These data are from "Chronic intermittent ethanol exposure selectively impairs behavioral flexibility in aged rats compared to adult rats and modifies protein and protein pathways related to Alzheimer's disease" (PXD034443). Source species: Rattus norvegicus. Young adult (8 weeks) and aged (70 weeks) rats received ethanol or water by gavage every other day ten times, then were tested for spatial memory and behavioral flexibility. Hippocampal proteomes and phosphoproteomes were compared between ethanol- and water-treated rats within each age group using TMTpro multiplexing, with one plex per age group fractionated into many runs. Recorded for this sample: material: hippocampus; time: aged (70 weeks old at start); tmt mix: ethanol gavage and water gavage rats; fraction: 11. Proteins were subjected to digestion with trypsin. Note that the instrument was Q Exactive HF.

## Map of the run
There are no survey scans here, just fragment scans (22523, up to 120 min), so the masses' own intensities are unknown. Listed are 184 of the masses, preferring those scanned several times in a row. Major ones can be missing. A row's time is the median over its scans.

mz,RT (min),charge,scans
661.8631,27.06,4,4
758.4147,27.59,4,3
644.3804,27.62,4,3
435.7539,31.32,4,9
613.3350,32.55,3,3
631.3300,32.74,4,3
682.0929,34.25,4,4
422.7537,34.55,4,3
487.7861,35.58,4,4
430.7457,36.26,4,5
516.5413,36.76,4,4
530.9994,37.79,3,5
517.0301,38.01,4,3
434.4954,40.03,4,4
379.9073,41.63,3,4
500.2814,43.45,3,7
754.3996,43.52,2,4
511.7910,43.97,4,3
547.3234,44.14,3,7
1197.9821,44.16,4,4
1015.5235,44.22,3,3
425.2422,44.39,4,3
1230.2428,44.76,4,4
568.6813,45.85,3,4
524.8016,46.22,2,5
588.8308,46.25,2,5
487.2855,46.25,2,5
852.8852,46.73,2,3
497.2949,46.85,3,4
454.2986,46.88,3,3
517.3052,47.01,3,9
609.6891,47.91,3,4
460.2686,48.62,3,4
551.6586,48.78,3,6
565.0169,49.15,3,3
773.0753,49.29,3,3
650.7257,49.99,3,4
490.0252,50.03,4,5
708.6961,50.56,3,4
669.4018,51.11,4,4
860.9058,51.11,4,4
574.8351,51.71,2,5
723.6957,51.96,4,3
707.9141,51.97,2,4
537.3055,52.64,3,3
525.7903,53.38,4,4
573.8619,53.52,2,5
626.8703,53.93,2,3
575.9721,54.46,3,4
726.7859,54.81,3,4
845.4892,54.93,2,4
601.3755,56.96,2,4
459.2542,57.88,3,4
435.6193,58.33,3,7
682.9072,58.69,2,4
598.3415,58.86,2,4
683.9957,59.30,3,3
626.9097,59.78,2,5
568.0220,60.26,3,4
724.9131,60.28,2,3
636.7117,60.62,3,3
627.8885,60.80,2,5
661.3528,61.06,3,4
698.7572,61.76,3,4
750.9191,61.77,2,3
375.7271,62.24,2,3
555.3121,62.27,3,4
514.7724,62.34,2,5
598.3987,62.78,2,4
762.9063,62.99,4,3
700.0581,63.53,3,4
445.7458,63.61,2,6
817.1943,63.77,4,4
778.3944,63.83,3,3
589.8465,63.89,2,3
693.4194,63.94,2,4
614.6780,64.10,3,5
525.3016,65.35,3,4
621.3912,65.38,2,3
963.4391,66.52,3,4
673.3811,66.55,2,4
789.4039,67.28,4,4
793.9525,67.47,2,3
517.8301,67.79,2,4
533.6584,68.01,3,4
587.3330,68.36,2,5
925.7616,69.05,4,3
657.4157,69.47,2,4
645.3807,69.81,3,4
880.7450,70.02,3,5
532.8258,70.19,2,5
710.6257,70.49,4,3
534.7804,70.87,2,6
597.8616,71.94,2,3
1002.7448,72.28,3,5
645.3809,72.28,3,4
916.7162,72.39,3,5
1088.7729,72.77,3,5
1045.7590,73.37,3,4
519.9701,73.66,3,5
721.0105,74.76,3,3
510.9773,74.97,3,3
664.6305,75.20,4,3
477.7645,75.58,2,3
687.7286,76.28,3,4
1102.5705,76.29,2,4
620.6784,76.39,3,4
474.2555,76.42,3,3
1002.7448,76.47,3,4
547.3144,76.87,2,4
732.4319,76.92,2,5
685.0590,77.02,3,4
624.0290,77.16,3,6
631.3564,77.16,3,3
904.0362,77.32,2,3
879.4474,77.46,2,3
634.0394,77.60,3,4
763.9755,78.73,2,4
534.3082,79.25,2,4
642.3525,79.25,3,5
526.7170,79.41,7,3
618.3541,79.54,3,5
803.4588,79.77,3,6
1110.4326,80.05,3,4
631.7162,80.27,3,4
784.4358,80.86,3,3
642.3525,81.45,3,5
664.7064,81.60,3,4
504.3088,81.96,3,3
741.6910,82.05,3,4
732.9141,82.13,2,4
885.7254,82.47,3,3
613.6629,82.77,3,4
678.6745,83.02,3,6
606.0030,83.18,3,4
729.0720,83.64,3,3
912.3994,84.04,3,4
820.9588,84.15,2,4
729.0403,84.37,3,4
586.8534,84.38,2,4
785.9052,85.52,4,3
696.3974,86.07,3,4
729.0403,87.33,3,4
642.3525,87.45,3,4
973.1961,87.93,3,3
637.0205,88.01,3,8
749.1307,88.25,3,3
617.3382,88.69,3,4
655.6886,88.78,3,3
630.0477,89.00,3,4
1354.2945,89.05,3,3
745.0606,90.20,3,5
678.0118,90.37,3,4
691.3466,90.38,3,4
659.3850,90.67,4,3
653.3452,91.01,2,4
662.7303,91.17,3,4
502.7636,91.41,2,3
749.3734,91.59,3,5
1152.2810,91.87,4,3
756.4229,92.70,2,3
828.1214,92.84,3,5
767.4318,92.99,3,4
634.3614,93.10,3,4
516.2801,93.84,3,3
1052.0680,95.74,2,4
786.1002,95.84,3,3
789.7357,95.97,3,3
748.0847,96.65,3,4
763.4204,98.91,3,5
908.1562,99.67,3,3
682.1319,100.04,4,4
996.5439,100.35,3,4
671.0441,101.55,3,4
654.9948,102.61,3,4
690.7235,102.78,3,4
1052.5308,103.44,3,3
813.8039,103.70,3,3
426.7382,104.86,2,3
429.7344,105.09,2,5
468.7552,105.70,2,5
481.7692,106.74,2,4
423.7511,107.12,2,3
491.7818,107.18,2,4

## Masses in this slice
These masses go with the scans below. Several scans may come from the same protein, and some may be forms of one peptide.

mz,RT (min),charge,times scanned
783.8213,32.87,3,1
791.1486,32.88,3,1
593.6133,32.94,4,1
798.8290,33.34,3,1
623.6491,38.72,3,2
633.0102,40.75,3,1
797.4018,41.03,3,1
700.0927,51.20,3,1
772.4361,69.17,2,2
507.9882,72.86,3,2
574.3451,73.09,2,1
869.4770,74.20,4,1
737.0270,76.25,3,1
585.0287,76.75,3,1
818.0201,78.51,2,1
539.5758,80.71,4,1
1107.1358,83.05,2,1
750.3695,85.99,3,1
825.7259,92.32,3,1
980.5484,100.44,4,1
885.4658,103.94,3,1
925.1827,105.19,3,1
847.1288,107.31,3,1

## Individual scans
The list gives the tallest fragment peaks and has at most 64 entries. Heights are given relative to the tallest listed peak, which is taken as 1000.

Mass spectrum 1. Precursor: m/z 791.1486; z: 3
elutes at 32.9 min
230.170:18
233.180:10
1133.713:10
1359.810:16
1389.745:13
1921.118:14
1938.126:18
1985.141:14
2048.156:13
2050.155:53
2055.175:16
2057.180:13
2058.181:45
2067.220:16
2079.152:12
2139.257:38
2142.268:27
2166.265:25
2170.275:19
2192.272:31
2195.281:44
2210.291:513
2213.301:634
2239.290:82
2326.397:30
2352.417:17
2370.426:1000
Likeliest peptide: [+304.2071]-K[+304.2071]SSTPEEVK[+304.2071]K[+304.2071] + a sodium ion in place of a proton (+21.982 Da) (site open) (confidence 40%)
Source protein: Cofilin-1 (Cfl1, P45592), if the peptide is right
Fragment matches:
- y4, 1133.71
- y6, 1359.81
- b7, 1389.75
- b9, 1921.12

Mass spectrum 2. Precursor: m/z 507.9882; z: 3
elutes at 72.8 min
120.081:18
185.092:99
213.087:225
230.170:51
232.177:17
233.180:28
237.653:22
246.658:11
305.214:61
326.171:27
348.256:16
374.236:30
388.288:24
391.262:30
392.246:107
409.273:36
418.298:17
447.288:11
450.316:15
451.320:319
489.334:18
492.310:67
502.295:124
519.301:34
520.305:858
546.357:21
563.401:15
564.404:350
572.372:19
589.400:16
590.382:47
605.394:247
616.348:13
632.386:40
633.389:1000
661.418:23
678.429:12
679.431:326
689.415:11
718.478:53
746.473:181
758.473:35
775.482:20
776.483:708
Likeliest peptide: [+304.2071]-SQLIPDLK[+304.2071] (confidence 99%)
Source protein: 4a-hydroxytetrahydrobiopterin dehydratase (rCG_24178, A6KAP8)
Fragment matches:
- PD-CO internal, 185.09
- PD internal, 213.09
- intact tag, 305.21
- IPD internal, 326.17
- b1, 392.25
- y1, 451.32
- a2, 492.31
- b2-H2O, 502.30
- b2, 520.31
- y2, 564.40
- a3, 605.39
- b3, 633.39
- y3-H2O, 661.42
- y3, 679.43
- a4, 718.48
- b4, 746.47
- y4-H2O, 758.47
- y4, 776.48

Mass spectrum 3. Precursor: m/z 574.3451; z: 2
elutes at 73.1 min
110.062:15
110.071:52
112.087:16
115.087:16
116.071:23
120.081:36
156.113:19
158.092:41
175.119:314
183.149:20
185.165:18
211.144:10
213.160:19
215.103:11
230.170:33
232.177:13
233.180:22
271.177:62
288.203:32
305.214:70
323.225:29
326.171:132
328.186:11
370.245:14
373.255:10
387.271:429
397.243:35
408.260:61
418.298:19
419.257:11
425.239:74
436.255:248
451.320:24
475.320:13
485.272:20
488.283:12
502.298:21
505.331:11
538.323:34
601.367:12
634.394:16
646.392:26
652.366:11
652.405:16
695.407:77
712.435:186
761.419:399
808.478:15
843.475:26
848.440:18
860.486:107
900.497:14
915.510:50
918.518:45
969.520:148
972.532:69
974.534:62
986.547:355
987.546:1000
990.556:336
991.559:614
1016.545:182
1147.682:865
Likeliest peptide: [+304.2071]-MPLDVLR (confidence 99%)
Source protein: Ras-related protein Rab-12 (Rab12, P35284)
Fragment matches:
- immonium R-NH3, 112.09
- y1-NH3, 158.09
- y1, 175.12
- y2-NH3, 271.18
- y2, 288.20
- intact tag, 305.21
- PLD internal, 326.17
- LDV internal, 328.19
- y3-NH3, 370.25
- y3, 387.27
- a1, 408.26
- PLDV internal, 425.24
- b1, 436.26
- y4-NH3, 485.27
- y4, 502.30
- PLDVL internal, 538.32
- b3, 646.39
- y6-NH3, 695.41
- y6, 712.44
- b4, 761.42
- b5, 860.49
- p, 1147.68

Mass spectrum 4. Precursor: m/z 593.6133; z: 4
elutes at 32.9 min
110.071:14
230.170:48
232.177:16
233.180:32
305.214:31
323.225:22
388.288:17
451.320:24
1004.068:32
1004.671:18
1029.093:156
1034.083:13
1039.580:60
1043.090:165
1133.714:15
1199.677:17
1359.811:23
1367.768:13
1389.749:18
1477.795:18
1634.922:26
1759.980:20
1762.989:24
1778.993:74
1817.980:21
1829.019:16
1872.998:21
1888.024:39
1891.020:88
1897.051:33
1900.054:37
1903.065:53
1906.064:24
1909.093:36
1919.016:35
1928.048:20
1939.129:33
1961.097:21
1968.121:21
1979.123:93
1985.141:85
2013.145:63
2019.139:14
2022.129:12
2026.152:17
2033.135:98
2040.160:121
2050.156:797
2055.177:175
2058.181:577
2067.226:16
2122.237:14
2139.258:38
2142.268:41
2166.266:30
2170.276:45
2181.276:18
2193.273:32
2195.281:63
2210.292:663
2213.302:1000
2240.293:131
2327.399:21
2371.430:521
Likeliest peptide: [+304.2071]-K[+304.2071]SSTPEEVK[+304.2071]K[+304.2071] plus a sodium ion in place of a proton (+21.982 Da), site not determined (confidence 40%)
Source protein: Cofilin-1 (Cfl1, P45592), if the peptide is right
Fragment matches:
- intact tag, 305.21
- y1, 451.32
- y4, 1133.71
- y6, 1359.81
- b7, 1389.75
- y9, 1634.92
- p, 2371.43

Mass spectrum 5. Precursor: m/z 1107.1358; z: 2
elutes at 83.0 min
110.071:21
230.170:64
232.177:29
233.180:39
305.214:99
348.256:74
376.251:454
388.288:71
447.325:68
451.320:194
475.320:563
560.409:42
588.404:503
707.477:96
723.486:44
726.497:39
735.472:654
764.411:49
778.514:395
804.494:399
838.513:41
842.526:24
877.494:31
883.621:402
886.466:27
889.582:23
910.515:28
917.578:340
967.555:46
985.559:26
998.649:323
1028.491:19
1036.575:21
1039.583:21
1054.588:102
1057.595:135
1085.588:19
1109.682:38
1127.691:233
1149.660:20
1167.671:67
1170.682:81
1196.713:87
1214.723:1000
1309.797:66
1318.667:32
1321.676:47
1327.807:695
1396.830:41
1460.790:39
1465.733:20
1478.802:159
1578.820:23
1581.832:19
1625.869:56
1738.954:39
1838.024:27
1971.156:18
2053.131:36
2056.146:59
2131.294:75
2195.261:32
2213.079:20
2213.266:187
Likeliest peptide: [+304.2071]-AVLFC[+47.9847]LSEDK[+304.2071]K[+304.2071] (confidence 90%)
Source protein: Cofilin-1 (Cfl1, P45592)
Fragment matches:
- intact tag, 305.21
- a1, 348.26
- b1, 376.25
- a2, 447.33
- y1, 451.32
- b2, 475.32
- a3, 560.41
- b3, 588.40
- a4, 707.48
- b4, 735.47
- SEDK[+304.2071] internal, 764.41
- y2, 883.62
- b5, 886.47
- y10-H2O++, 910.52
- y3, 998.65
- y4-H2O, 1109.68
- y4, 1127.69
- y5-H2O, 1196.71
- y5, 1214.72
- y6-H2O, 1309.80
- y6, 1327.81
- y7-H2O, 1460.79
- y7, 1478.80
- y8, 1625.87
- y9, 1738.95
- y10, 1838.02
- p, 2213.27

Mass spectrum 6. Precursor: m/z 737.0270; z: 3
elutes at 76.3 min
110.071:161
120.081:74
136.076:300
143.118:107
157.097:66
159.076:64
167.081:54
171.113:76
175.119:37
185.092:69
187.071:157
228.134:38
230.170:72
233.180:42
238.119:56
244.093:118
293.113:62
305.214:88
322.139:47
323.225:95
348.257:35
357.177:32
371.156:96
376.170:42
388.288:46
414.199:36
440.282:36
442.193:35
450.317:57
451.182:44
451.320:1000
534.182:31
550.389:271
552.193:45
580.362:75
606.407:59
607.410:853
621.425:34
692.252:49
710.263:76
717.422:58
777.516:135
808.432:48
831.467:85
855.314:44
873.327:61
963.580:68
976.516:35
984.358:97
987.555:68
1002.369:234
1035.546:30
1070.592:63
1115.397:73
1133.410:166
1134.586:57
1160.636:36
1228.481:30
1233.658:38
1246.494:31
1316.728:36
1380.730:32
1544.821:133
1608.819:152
Likeliest peptide: TGYESGDYEMLGEGLGVK[+304.2071] (confidence 99%)
Source protein: Dynactin subunit 2 (Dctn2, Q6AYH5)
Fragment matches:
- immonium Y, 136.08
- LG-CO internal, 143.12
- GV internal, 157.10
- b2, 159.08
- LG internal, 171.11
- GE internal, 187.07
- GLG internal, 228.13
- GEG internal, 244.09
- YE internal, 293.11
- intact tag, 305.21
- b3, 322.14
- LGEG internal, 357.18
- b4, 451.18
- y1, 451.32
- y2, 550.39
- y3, 607.41
- b7-H2O, 692.25
- b7, 710.26
- y5, 777.52
- b8-H2O, 855.31
- b8, 873.33
- y7, 963.58
- b9-H2O, 984.36
- b9, 1002.37
- b10-H2O, 1115.40
- b10, 1133.41
- b11-H2O, 1228.48
- b11, 1246.49

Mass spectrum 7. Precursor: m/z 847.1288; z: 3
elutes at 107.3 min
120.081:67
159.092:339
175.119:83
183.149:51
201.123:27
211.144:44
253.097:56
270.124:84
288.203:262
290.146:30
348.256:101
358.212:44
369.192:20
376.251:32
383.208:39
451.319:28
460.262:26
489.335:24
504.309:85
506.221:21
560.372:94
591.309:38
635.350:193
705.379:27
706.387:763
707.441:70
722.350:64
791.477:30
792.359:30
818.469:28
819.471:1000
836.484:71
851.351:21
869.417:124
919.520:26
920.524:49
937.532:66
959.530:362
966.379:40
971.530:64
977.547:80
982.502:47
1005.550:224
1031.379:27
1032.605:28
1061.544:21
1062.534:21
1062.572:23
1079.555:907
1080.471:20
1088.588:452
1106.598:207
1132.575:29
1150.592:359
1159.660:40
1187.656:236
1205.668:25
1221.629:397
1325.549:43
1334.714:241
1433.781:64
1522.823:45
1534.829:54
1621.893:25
Likeliest peptide: [+304.2071]-AQMALWTVLAAPLFMSTDLR (confidence 99%)
Source protein: Alpha-N-acetylgalactosaminidase (Naga, Q66H12)
Fragment matches:
- immonium F, 120.08
- immonium W, 159.09
- y1, 175.12
- PL-CO internal, 183.15
- TV internal, 201.12
- PL internal, 211.14
- y2, 288.20
- a1, 348.26
- PLF internal, 358.21
- b1, 376.25
- b2, 504.31
- y5, 591.31
- b3, 635.35
- b4, 706.39
- y6, 722.35
- a5, 791.48
- b5, 819.47
- y7, 869.42
- y8, 982.50
- b6, 1005.55
- y9-H2O, 1061.54
- y9-NH3, 1062.53
- y9, 1079.56
- b7-H2O, 1088.59
- b7, 1106.60
- y10-H2O, 1132.58
- y10, 1150.59
- b8-H2O, 1187.66
- b8, 1205.67
- y11, 1221.63
- y12, 1334.71
- y13, 1433.78
- y14, 1534.83

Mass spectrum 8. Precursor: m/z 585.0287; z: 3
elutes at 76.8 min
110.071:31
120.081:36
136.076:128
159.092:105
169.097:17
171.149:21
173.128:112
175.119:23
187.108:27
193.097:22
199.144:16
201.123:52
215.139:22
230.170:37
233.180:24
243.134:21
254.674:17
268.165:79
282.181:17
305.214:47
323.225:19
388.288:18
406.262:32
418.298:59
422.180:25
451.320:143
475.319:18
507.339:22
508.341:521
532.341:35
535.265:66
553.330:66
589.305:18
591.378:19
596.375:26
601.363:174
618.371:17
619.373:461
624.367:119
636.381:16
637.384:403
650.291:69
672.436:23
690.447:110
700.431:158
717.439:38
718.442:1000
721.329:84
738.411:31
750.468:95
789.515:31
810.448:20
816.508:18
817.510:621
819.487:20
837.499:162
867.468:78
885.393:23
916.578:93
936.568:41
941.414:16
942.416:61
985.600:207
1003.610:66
Likeliest peptide: [+304.2071]-LGGSVVVSLEGK[+304.2071] (confidence 99%)
Source protein: a variant or close relative of Cofilin-1 (Cfl1, P45592)
Fragment matches:
- SV-H2O internal, 169.10
- VV-CO internal, 171.15
- SL-CO internal, 173.13
- SV internal, 187.11
- VV internal, 199.14
- SL internal, 201.12
- LE-CO internal, 215.14
- LE internal, 243.13
- y2++, 254.67
- intact tag, 305.21
- b1, 418.30
- y1, 451.32
- b2, 475.32
- y2, 508.34
- b3, 532.34
- a4, 591.38
- b4-H2O, 601.36
- b4, 619.37
- y3, 637.38
- a5, 690.45
- b5-H2O, 700.43
- b5, 718.44
- y4, 750.47
- a6, 789.52
- b6, 817.51
- y5-H2O, 819.49
- y5, 837.50
- b7, 916.58
- y6, 936.57
- b8-H2O, 985.60
- b8, 1003.61

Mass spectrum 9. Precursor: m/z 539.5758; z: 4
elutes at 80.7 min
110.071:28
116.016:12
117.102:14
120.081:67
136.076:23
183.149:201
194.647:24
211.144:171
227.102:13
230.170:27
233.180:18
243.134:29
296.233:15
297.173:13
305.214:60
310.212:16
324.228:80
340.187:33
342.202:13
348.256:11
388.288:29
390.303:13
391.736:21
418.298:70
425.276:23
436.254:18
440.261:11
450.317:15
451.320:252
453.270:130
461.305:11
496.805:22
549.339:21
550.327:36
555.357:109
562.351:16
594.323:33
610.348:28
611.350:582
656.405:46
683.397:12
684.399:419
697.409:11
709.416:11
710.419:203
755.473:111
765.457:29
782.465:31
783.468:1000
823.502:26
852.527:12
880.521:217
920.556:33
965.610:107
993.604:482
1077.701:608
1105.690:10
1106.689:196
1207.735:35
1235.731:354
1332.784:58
Likeliest peptide: [+304.2071]-IHEVPLLEPLVC[+57.0215]K[+304.2071] (confidence 99%)
Source protein: DM1 locus, WD repeat containing (Dmwd, F1M3D2)
Fragment matches:
- immonium H, 110.07
- PL-CO internal, 183.15
- PL internal, 211.14
- EP internal, 227.10
- LE internal, 243.13
- intact tag, 305.21
- VPL internal, 310.21
- PLL internal, 324.23
- LEP internal, 340.19
- a1, 390.30
- b1, 418.30
- y1, 451.32
- PLLE internal, 453.27
- PLLEP internal, 550.33
- b2, 555.36
- y2-NH3, 594.32
- y2, 611.35
- a3, 656.41
- b3, 684.40
- y3, 710.42
- a4, 755.47
- b4-H2O, 765.46
- b4, 783.47
- y4, 823.50
- a5, 852.53
- b5, 880.52
- y5, 920.56
- a6, 965.61
- b6, 993.60
- b7, 1106.69
- a8, 1207.74
- b8, 1235.73
- b9, 1332.78

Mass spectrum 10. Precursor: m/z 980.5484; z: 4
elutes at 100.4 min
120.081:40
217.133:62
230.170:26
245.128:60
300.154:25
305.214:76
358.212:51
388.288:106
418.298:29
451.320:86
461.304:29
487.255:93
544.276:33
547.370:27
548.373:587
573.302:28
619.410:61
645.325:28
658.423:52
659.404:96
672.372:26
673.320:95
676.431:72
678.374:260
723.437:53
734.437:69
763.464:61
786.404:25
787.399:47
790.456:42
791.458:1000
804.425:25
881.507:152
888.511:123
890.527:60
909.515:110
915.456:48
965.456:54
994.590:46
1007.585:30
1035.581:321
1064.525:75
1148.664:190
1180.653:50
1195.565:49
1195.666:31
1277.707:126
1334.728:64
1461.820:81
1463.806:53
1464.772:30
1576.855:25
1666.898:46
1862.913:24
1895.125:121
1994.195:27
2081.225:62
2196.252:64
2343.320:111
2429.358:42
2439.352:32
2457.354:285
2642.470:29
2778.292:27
Likeliest peptide: [+304.2071]-TSGQLPFLEGEIFDSVK[+304.2071]PGLSAFVDQPK[+304.2071] (confidence 98%)
Source protein: Ectonucleoside triphosphate diphosphohydrolase 5 (Entpd5, Q6P6S9)
Fragment matches:
- immonium F, 120.08
- PF-CO internal, 217.13
- PF internal, 245.13
- LEG internal, 300.15
- intact tag, 305.21
- LPF internal, 358.21
- y1, 451.32
- PFLE internal, 487.26
- PFLEG internal, 544.28
- y2, 548.37
- PGLSAF internal, 573.30
- SVK[+304.2071] internal, 619.41
- y3-H2O, 658.42
- y3-NH3, 659.40
- PFLEGE internal, 673.32
- y3, 676.43
- b4, 678.37
- DSVK[+304.2071] internal, 734.44
- a5, 763.46
- b5, 791.46
- b6, 888.51
- y5, 890.53
- a7, 1007.59
- b7, 1035.58
- b8, 1148.66
- y8, 1195.67
- b9, 1277.71
- b10, 1334.73
- b12, 1576.86
- y12, 1895.13
- y13, 1994.20
- y14, 2081.23
- y15, 2196.25
- y16, 2343.32
- a17, 2429.36
- b17-H2O, 2439.35
- b17, 2457.35
- y19, 2642.47

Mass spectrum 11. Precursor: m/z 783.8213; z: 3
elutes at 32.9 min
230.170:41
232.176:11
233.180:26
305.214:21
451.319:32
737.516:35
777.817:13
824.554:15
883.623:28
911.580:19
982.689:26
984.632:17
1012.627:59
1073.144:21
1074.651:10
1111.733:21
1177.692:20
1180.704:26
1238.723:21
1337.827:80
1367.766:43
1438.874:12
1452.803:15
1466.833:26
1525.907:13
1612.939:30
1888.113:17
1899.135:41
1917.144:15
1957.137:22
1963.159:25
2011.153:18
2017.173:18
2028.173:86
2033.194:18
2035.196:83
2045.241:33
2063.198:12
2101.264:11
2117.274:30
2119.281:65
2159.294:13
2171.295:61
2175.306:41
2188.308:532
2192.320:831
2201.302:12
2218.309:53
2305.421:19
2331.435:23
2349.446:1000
Likeliest peptide: [+304.2071]-K[+304.2071]SSTPEEVK[+304.2071]K[+304.2071] (confidence 90%)
Source protein: Cofilin-1 (Cfl1, P45592)
Fragment matches:
- intact tag, 305.21
- y1, 451.32
- b1, 737.52
- p-H2O+++, 777.82
- b2, 824.55
- y2, 883.62
- b3, 911.58
- y3, 982.69
- a4, 984.63
- b4, 1012.63
- y4, 1111.73
- b6, 1238.72
- y6, 1337.83
- b7, 1367.77
- y7, 1438.87
- b8, 1466.83
- y8, 1525.91
- y9, 1612.94
- b9, 1899.14
- p, 2349.45

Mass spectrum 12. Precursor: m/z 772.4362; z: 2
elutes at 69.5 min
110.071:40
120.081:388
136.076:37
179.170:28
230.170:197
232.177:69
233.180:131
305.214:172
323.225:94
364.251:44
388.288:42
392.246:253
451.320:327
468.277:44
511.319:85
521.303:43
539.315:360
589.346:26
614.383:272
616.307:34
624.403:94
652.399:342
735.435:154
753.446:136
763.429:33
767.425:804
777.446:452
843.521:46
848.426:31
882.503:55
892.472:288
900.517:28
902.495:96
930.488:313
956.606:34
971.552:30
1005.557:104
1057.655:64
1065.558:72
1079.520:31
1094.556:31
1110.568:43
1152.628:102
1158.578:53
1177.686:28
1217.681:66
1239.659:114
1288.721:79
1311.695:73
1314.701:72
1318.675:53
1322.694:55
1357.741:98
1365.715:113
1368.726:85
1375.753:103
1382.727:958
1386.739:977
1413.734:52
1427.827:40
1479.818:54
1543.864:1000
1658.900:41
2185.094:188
Likeliest peptide: no reliable match

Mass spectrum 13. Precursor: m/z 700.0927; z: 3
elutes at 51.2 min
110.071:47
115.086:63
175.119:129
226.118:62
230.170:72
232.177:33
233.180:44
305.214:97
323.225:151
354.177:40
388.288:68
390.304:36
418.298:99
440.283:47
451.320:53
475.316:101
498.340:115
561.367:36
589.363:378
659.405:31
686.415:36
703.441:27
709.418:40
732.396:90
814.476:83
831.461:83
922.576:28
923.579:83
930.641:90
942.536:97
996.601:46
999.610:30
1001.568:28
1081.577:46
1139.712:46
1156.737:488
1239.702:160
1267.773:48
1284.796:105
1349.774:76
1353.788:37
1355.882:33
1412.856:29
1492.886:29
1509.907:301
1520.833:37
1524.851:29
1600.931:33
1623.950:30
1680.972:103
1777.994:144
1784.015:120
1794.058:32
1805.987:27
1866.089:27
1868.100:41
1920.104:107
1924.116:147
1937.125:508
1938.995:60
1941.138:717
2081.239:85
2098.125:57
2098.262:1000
Likeliest peptide: [+304.2071]-LGNPQQPEK[+304.2071]PLIR (confidence 99%)
Source protein: Double-strand break repair protein MRE11 (Mre11, Q9JIM0)
Fragment matches:
- y1, 175.12
- intact tag, 305.21
- PQQ internal, 354.18
- a1, 390.30
- b1, 418.30
- b2, 475.32
- y4, 498.34
- a3, 561.37
- b3, 589.36
- PEK[+304.2071] internal, 659.41
- b4, 686.42
- b5, 814.48
- y5, 930.64
- b6, 942.54
- y7-NH3, 1139.71
- y7, 1156.74
- y8-NH3, 1267.77
- y8, 1284.80
- y9, 1412.86
- y10-NH3, 1492.89
- y10, 1509.91
- b9, 1600.93
- y11, 1623.95
- y12, 1680.97
- p, 2098.26

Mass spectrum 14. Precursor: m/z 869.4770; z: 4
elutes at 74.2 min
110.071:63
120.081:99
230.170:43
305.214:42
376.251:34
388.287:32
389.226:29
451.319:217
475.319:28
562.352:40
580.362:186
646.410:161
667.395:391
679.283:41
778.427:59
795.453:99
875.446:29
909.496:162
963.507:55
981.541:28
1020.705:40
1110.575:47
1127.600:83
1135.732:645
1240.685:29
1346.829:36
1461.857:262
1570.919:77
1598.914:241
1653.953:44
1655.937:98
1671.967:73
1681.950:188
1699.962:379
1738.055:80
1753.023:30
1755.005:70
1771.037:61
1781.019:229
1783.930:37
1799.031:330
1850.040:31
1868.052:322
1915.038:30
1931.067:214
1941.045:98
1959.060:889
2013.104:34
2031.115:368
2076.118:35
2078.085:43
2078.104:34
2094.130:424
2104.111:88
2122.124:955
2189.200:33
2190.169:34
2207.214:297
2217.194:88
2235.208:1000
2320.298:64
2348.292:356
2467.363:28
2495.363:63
Likeliest peptide: [+304.2071]-AVLK[+304.2071]DPNDHTVC[+57.0215]YLLFANQSEK[+304.2071] (confidence 99%)
Source protein: NADH-cytochrome b5 reductase 3 (Cyb5r3, P20070)
Fragment matches:
- immonium H, 110.07
- immonium F, 120.08
- intact tag, 305.21
- b1, 376.25
- y4-H2O++, 389.23
- y1, 451.32
- b2, 475.32
- y2-H2O, 562.35
- y2, 580.36
- y3, 667.40
- y4-NH3, 778.43
- y4, 795.45
- y5, 909.50
- y6-NH3, 963.51
- b4, 1020.71
- y7-NH3, 1110.58
- y7, 1127.60
- b5, 1135.73
- y8, 1240.69
- b7, 1346.83
- b8, 1461.86
- a9, 1570.92
- b9, 1598.91
- a10, 1671.97
- b10-H2O, 1681.95
- b10, 1699.96
- a11, 1771.04
- b11-H2O, 1781.02
- b11, 1799.03
- a12, 1931.07
- b12-H2O, 1941.05
- b12, 1959.06
- a13, 2094.13
- b13-H2O, 2104.11
- b13, 2122.12
- a14, 2207.21
- b14-H2O, 2217.19
- b14, 2235.21
- a15, 2320.30
- b15, 2348.29
- a16, 2467.36
- b16, 2495.36

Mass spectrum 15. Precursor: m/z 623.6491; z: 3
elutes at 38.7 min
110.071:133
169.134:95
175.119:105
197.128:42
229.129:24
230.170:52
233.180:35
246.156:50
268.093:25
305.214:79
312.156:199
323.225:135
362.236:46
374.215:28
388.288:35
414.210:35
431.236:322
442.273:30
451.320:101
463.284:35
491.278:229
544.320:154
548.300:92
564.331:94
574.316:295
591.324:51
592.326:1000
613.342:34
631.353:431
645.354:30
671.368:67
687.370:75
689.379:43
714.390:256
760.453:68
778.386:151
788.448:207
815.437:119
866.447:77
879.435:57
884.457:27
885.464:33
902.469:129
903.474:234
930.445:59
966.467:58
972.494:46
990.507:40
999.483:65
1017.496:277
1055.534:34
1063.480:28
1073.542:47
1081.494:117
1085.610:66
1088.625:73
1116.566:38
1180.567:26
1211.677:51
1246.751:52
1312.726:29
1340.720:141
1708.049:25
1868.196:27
Likeliest peptide: [+304.2071]-GETPVN[+0.9840]STM[+15.9949]SIGQAR (confidence 99%)
Source protein: Guanine nucleotide-binding protein subunit gamma (Gng3, A6HZV1)
Fragment matches:
- PV-CO internal, 169.13
- y1, 175.12
- PV internal, 197.13
- y2-NH3, 229.13
- y2, 246.16
- intact tag, 305.21
- PVN[+0.9840] internal, 312.16
- b1, 362.24
- y3, 374.22
- y4-NH3, 414.21
- y4, 431.24
- a2, 463.28
- b2, 491.28
- y5, 544.32
- a3, 564.33
- b3-H2O, 574.32
- b3, 592.33
- y6-H2O, 613.34
- y6, 631.35
- b4-H2O, 671.37
- b4, 689.38
- y7-CH4SO, 714.39
- a5, 760.45
- y7, 778.39
- b5, 788.45
- y8-CH4SO, 815.44
- y8, 879.44
- b6-H2O, 885.46
- y9-CH4SO, 902.47
- b6, 903.47
- y9, 966.47
- b7-H2O, 972.49
- b7, 990.51
- y10-CH4SO, 1017.50
- y10-H2O, 1063.48
- b8-H2O, 1073.54
- y10, 1081.49
- y11-CH4SO, 1116.57
- y11, 1180.57

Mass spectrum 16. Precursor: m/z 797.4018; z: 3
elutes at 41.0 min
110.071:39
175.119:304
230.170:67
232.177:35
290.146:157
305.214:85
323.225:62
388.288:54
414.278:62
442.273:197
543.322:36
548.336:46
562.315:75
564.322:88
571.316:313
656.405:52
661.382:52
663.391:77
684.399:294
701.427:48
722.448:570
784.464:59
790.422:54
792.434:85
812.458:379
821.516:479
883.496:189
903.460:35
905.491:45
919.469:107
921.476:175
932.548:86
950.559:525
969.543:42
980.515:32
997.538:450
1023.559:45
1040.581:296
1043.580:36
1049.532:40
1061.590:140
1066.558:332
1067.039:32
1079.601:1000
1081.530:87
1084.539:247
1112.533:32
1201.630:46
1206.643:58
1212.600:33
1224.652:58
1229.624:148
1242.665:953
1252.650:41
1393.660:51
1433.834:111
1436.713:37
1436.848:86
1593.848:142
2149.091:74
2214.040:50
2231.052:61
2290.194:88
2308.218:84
Likeliest peptide: [+304.2071]-HELQANC[+47.9847]YEEVK[+304.2071]DR (confidence 90%)
Source protein: Cofilin-1 (Cfl1, P45592)
Fragment matches:
- immonium H, 110.07
- y1, 175.12
- y2, 290.15
- intact tag, 305.21
- a1, 414.28
- b1, 442.27
- a2, 543.32
- K[+304.2071]D internal, 548.34
- b2, 571.32
- a3, 656.41
- b3, 684.40
- y3, 722.45
- a4, 784.46
- b4, 812.46
- y4, 821.52
- b5, 883.50
- y5-H2O, 932.55
- y5, 950.56
- a6, 969.54
- b6-NH3, 980.52
- b6, 997.54
- y6-H2O, 1061.59
- y6, 1079.60
- y7-H2O, 1224.65
- y7, 1242.67
- y8, 1393.66

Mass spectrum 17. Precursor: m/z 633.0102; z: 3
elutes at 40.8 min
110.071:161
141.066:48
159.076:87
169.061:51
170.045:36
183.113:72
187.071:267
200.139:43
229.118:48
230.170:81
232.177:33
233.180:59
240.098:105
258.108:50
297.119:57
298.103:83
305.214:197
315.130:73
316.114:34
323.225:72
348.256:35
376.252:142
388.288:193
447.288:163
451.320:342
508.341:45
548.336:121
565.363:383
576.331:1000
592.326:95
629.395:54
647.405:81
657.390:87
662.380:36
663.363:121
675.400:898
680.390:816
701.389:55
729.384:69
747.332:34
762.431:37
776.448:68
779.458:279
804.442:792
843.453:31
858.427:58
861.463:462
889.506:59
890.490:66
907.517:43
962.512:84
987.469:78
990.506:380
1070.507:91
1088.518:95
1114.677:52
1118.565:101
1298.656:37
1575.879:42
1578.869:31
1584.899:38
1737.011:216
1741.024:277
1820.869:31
Likeliest peptide: [+304.2071]-AAEVEGEQVDNK[+304.2071] (confidence 99%)
Source protein: Mitochondrial proton/calcium exchanger protein (Letm1, Q5XIN6)
Fragment matches:
- EG-CO internal, 159.08
- EG-H2O internal, 169.06
- EG internal, 187.07
- EV internal, 229.12
- EQ-H2O internal, 240.10
- EQ internal, 258.11
- GEQ-H2O internal, 297.12
- EGE-H2O internal, 298.10
- intact tag, 305.21
- GEQ internal, 315.13
- EGE internal, 316.11
- a1, 348.26
- b1, 376.25
- b2, 447.29
- y1, 451.32
- a3, 548.34
- y2, 565.36
- b3, 576.33
- a4, 647.41
- b4-H2O, 657.39
- y3-H2O, 662.38
- y3-NH3, 663.36
- b4, 675.40
- y3, 680.39
- y4-NH3, 762.43
- a5, 776.45
- y4, 779.46
- b5, 804.44
- b6-H2O, 843.45
- b6, 861.46
- y5-H2O, 889.51
- y5-NH3, 890.49
- y5, 907.52
- a7, 962.51
- b7, 990.51
- b8, 1118.57

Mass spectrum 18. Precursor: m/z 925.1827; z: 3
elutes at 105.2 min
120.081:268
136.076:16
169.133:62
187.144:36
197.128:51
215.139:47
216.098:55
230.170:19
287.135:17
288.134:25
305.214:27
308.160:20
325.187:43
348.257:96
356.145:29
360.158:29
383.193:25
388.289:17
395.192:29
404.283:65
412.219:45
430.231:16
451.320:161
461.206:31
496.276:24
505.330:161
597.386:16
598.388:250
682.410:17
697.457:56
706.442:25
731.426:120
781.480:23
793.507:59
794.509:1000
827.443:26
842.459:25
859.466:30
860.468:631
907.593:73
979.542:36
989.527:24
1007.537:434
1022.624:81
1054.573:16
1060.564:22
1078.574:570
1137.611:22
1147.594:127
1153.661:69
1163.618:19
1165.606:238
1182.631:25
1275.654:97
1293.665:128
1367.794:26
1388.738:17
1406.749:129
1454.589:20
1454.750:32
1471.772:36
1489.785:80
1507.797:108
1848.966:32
Likeliest peptide: [+304.2071]-VTPEEFASQITLMDIPVFK[+304.2071] (confidence 99%)
Source protein: Ras-specific guanine nucleotide-releasing factor RalGPS1 (Ralgps1, D3ZLR4)
Fragment matches:
- immonium F, 120.08
- PV-CO internal, 169.13
- IT-CO internal, 187.14
- PV internal, 197.13
- IT internal, 215.14
- SQ internal, 216.10
- ASQ internal, 287.14
- intact tag, 305.21
- PEE internal, 356.15
- LMD internal, 360.16
- b1, 404.28
- SQIT internal, 430.23
- y1, 451.32
- TLMD internal, 461.21
- b2, 505.33
- y2, 598.39
- y3, 697.46
- b4, 731.43
- y4, 794.51
- b5-H2O, 842.46
- b5, 860.47
- y5, 907.59
- a6, 979.54
- b6-H2O, 989.53
- b6, 1007.54
- y6, 1022.62
- b7-H2O, 1060.56
- b7, 1078.57
- a8, 1137.61
- b8-H2O, 1147.59
- y7, 1153.66
- b8, 1165.61
- b9-H2O, 1275.65
- b9, 1293.67
- y9, 1367.79
- b10-H2O, 1388.74
- b10, 1406.75
- b11-H2O, 1489.79
- b11, 1507.80

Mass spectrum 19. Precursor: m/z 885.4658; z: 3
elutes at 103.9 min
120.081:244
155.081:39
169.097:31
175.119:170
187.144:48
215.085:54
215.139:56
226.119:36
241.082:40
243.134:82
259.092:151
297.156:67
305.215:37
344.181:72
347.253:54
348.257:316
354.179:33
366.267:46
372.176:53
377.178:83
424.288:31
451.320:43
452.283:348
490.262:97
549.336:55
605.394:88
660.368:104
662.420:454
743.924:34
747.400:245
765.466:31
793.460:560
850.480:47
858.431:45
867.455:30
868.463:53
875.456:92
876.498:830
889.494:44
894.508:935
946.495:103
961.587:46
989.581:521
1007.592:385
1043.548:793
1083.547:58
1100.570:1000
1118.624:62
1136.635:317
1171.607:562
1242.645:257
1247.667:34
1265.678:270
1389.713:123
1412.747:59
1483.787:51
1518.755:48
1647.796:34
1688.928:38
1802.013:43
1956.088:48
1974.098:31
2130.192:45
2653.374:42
Likeliest peptide: [+304.2071]-FPLMTIEEFAAGPAQSGILSDR (confidence 99%)
Source protein: BTB (POZ) domain containing 1 (Btbd1, Q5RKI2)
Fragment matches:
- immonium F, 120.08
- GP internal, 155.08
- PA internal, 169.10
- y1, 175.12
- TI-CO internal, 187.14
- TI internal, 215.14
- AGP internal, 226.12
- EE-H2O internal, 241.08
- IE internal, 243.13
- EE internal, 259.09
- PAQ internal, 297.16
- intact tag, 305.22
- TIE internal, 344.18
- GPAQ internal, 354.18
- IEE internal, 372.18
- y3, 377.18
- a1, 424.29
- b1, 452.28
- y4, 490.26
- b2, 549.34
- y6, 660.37
- b3, 662.42
- y7, 747.40
- a4, 765.47
- b4, 793.46
- y8-NH3, 858.43
- y8, 875.46
- b5-H2O, 876.50
- b5, 894.51
- y9, 946.50
- b6-H2O, 989.58
- b6, 1007.59
- y10, 1043.55
- y11-NH3, 1083.55
- y11, 1100.57
- b7-H2O, 1118.62
- b7, 1136.64
- y12, 1171.61
- y13, 1242.65
- b8-H2O, 1247.67
- b8, 1265.68
- y14, 1389.71
- b9, 1412.75
- b10, 1483.79
- y15, 1518.76
- y16, 1647.80

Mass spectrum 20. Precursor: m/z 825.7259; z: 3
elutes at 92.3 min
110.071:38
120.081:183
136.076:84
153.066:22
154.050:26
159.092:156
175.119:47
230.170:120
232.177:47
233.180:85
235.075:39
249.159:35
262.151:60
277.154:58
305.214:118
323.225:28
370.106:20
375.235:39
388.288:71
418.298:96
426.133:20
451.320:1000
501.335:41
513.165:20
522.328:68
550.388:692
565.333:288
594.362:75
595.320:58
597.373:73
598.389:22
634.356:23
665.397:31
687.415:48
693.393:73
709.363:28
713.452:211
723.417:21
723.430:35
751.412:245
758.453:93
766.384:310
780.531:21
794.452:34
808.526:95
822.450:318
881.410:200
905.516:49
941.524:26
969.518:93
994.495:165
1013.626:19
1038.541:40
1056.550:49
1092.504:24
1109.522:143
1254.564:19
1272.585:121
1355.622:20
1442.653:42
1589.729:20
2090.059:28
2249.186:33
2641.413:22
Likeliest peptide: [+304.2071]-LM[+15.9949]WAFSM[+15.9949]YDLDGNGYISR (confidence 99%)
Source protein: Neuron-specific calcium-binding protein hippocalcin (Hpca, P84076)
Fragment matches:
- immonium F, 120.08
- immonium Y, 136.08
- immonium W, 159.09
- y1, 175.12
- SM[+15.9949] internal, 235.08
- YI-CO internal, 249.16
- y2, 262.15
- YI internal, 277.15
- intact tag, 305.21
- y3, 375.24
- b1, 418.30
- M[+15.9949]YD internal, 426.13
- b2-CH4SO, 501.34
- SM[+15.9949]YD internal, 513.17
- b2, 565.33
- y5, 595.32
- b3-CH4SO, 687.42
- y6, 709.36
- a3, 723.42
- b3, 751.41
- b4-CH4SO, 758.45
- y7, 766.38
- a4, 794.45
- b4, 822.45
- y8, 881.41
- b5-CH4SO, 905.52
- a5, 941.52
- b5, 969.52
- y9, 994.50
- b6-H2O, 1038.54
- b6, 1056.55
- y10-NH3, 1092.50
- y10, 1109.52
- y11-H2O, 1254.56
- y11, 1272.59
- y12-CH4SO, 1355.62
- y13-CH4SO, 1442.65
- y14-CH4SO, 1589.73

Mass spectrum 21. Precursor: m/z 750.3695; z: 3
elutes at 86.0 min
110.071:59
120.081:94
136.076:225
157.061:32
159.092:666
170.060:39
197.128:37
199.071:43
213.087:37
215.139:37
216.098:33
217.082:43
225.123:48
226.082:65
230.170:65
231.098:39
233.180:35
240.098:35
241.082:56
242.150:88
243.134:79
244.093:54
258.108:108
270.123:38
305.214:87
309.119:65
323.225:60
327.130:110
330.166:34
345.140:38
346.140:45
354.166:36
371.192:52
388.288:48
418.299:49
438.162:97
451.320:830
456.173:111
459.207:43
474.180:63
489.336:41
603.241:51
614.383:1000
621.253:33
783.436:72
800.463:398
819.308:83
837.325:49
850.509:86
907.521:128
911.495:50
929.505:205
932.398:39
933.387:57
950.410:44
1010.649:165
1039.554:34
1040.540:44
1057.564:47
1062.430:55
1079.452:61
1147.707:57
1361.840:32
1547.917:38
Likeliest peptide: ENTEFSELELQEWYK[+304.2071] (confidence 99%)
Source protein: Neuron-specific calcium-binding protein hippocalcin (Hpca, P84076)
Fragment matches:
- immonium F, 120.08
- immonium Y, 136.08
- immonium W, 159.09
- SE-H2O internal, 199.07
- TE-H2O internal, 213.09
- EL-CO internal, 215.14
- a2, 216.10
- SE internal, 217.08
- EL-H2O internal, 225.12
- b2-H2O, 226.08
- TE internal, 231.10
- QE-H2O internal, 240.10
- LQ internal, 242.15
- EL internal, 243.13
- b2, 244.09
- QE internal, 258.11
- intact tag, 305.21
- b3-H2O, 327.13
- SEL internal, 330.17
- b3, 345.14
- ELQ internal, 371.19
- y1, 451.32
- b4-H2O, 456.17
- SELE internal, 459.21
- b4, 474.18
- b5-H2O, 603.24
- y2, 614.38
- b5, 621.25
- y3-NH3, 783.44
- y3, 800.46
- b7-H2O, 819.31
- b7, 837.33
- y4-H2O, 911.50
- y4, 929.51
- b8-H2O, 932.40
- b8-NH3, 933.39
- b8, 950.41
- y5-H2O, 1039.55
- y5-NH3, 1040.54
- y5, 1057.56
- b9-NH3, 1062.43
- b9, 1079.45

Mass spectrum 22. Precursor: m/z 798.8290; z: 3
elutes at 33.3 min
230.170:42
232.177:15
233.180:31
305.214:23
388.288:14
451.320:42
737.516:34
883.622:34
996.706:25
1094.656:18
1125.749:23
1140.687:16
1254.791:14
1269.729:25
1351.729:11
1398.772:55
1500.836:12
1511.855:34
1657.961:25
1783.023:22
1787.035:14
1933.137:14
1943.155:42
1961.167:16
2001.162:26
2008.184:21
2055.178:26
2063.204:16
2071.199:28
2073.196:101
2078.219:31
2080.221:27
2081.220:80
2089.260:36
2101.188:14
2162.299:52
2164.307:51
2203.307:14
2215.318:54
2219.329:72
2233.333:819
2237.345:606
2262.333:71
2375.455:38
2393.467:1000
Likeliest peptide: [+304.2071]-K[+304.2071]SSTQEEIK[+304.2071]K[+304.2071] (confidence 90%)
Source protein: a variant or close relative of Cofilin-1 (Cfl1, P45592)
Fragment matches:
- intact tag, 305.21
- y1, 451.32
- b1, 737.52
- y2, 883.62
- y3, 996.71
- y4, 1125.75
- b5, 1140.69
- y5, 1254.79
- b6, 1269.73
- b7, 1398.77
- b8, 1511.86
- y9, 1657.96

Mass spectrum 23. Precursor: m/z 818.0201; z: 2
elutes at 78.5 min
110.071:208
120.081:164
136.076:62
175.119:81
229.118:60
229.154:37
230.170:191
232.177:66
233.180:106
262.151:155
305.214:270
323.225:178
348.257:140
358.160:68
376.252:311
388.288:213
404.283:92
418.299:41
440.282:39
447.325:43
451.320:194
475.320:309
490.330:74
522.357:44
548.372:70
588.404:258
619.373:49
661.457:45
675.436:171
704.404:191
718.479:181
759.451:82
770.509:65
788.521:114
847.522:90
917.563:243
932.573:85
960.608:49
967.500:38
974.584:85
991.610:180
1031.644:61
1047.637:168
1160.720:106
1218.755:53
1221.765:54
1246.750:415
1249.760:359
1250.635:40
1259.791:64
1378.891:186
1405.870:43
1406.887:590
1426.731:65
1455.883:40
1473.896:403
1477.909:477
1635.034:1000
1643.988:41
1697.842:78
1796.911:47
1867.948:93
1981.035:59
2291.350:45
Likeliest peptide: [+304.2071]-AVISLEGK[+304.2071]PL (confidence 99%)
Source protein: Cofilin-1 (Cfl1, P45592)
Fragment matches:
- y2, 229.15
- intact tag, 305.21
- a1, 348.26
- b1, 376.25
- a2, 447.33
- b2, 475.32
- b3, 588.40
- EGK[+304.2071] internal, 619.37
- y3, 661.46
- b4, 675.44
- y4, 718.48
- b5-H2O, 770.51
- b5, 788.52
- y5, 847.52
- b6, 917.56
- y6, 960.61
- b7, 974.58
- y7, 1047.64
- y8, 1160.72
- y9, 1259.79
- a8, 1378.89
- b8, 1406.89
- p, 1635.03

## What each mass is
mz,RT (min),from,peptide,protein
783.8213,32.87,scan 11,[+304.2071]-K[+304.2071]SSTPEEVK[+304.2071]K[+304.2071],Cfl1
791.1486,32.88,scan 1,"[+304.2071]-K[+304.2071]SSTPEEVK[+304.2071]K[+304.2071], carrying a sodium ion in place of a proton (+21.982 Da) at an undetermined site (only a guess)","Cfl1, if the peptide is right"
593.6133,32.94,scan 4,"[+304.2071]-K[+304.2071]SSTPEEVK[+304.2071]K[+304.2071] and a sodium ion in place of a proton (+21.982 Da), position not fixed by the fragments (only a guess)","Cfl1, if the peptide is right"
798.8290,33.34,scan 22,[+304.2071]-K[+304.2071]SSTQEEIK[+304.2071]K[+304.2071],a variant or close relative of Cfl1
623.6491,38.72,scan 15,[+304.2071]-GETPVN[+0.9840]STM[+15.9949]SIGQAR,Gng3
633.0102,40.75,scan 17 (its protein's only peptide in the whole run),[+304.2071]-AAEVEGEQVDNK[+304.2071],Letm1 (rests on one peptide)
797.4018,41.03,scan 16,[+304.2071]-HELQANC[+47.9847]YEEVK[+304.2071]DR,Cfl1
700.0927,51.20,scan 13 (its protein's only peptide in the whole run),[+304.2071]-LGNPQQPEK[+304.2071]PLIR,Mre11 (rests on one peptide)
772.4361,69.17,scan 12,unlabelled,-
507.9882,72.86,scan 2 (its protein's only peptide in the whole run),[+304.2071]-SQLIPDLK[+304.2071],4a-hydroxytetrahydrobiopterin dehydratase (A6KAP8) (rests on one peptide)
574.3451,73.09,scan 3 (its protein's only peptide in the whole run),[+304.2071]-MPLDVLR,Rab12 (rests on one peptide)
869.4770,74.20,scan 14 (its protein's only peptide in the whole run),[+304.2071]-AVLK[+304.2071]DPNDHTVC[+57.0215]YLLFANQSEK[+304.2071],Cyb5r3 (rests on one peptide)
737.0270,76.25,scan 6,TGYESGDYEMLGEGLGVK[+304.2071],Dctn2
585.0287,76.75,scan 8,[+304.2071]-LGGSVVVSLEGK[+304.2071],a variant or close relative of Cfl1
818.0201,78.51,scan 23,[+304.2071]-AVISLEGK[+304.2071]PL,Cfl1
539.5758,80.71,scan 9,[+304.2071]-IHEVPLLEPLVC[+57.0215]K[+304.2071],Dmwd
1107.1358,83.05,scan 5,[+304.2071]-AVLFC[+47.9847]LSEDK[+304.2071]K[+304.2071],Cfl1
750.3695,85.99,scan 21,ENTEFSELELQEWYK[+304.2071],Hpca
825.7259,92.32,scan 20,[+304.2071]-LM[+15.9949]WAFSM[+15.9949]YDLDGNGYISR,Hpca
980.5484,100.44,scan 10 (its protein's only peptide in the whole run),[+304.2071]-TSGQLPFLEGEIFDSVK[+304.2071]PGLSAFVDQPK[+304.2071],Entpd5 (rests on one peptide)
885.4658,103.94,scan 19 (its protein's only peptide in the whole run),[+304.2071]-FPLMTIEEFAAGPAQSGILSDR,Btbd1 (rests on one peptide)
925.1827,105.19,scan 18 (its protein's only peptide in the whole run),[+304.2071]-VTPEEFASQITLMDIPVFK[+304.2071],Ralgps1 (rests on one peptide)
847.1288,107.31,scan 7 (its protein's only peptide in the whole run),[+304.2071]-AQMALWTVLAAPLFMSTDLR,Naga (rests on one peptide)

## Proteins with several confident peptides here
- Scans 5, 8, 11, 16, 22 and 23: 6 peptides of Cofilin-1 (Cfl1, P45592) or of its close relatives. Scans 1 and 4 may belong here too.
- Scans 20 and 21: 2 peptides of Neuron-specific calcium-binding protein hippocalcin (Hpca, P84076). These scans cover residues 18-32 and 101-118 of its 193 residues.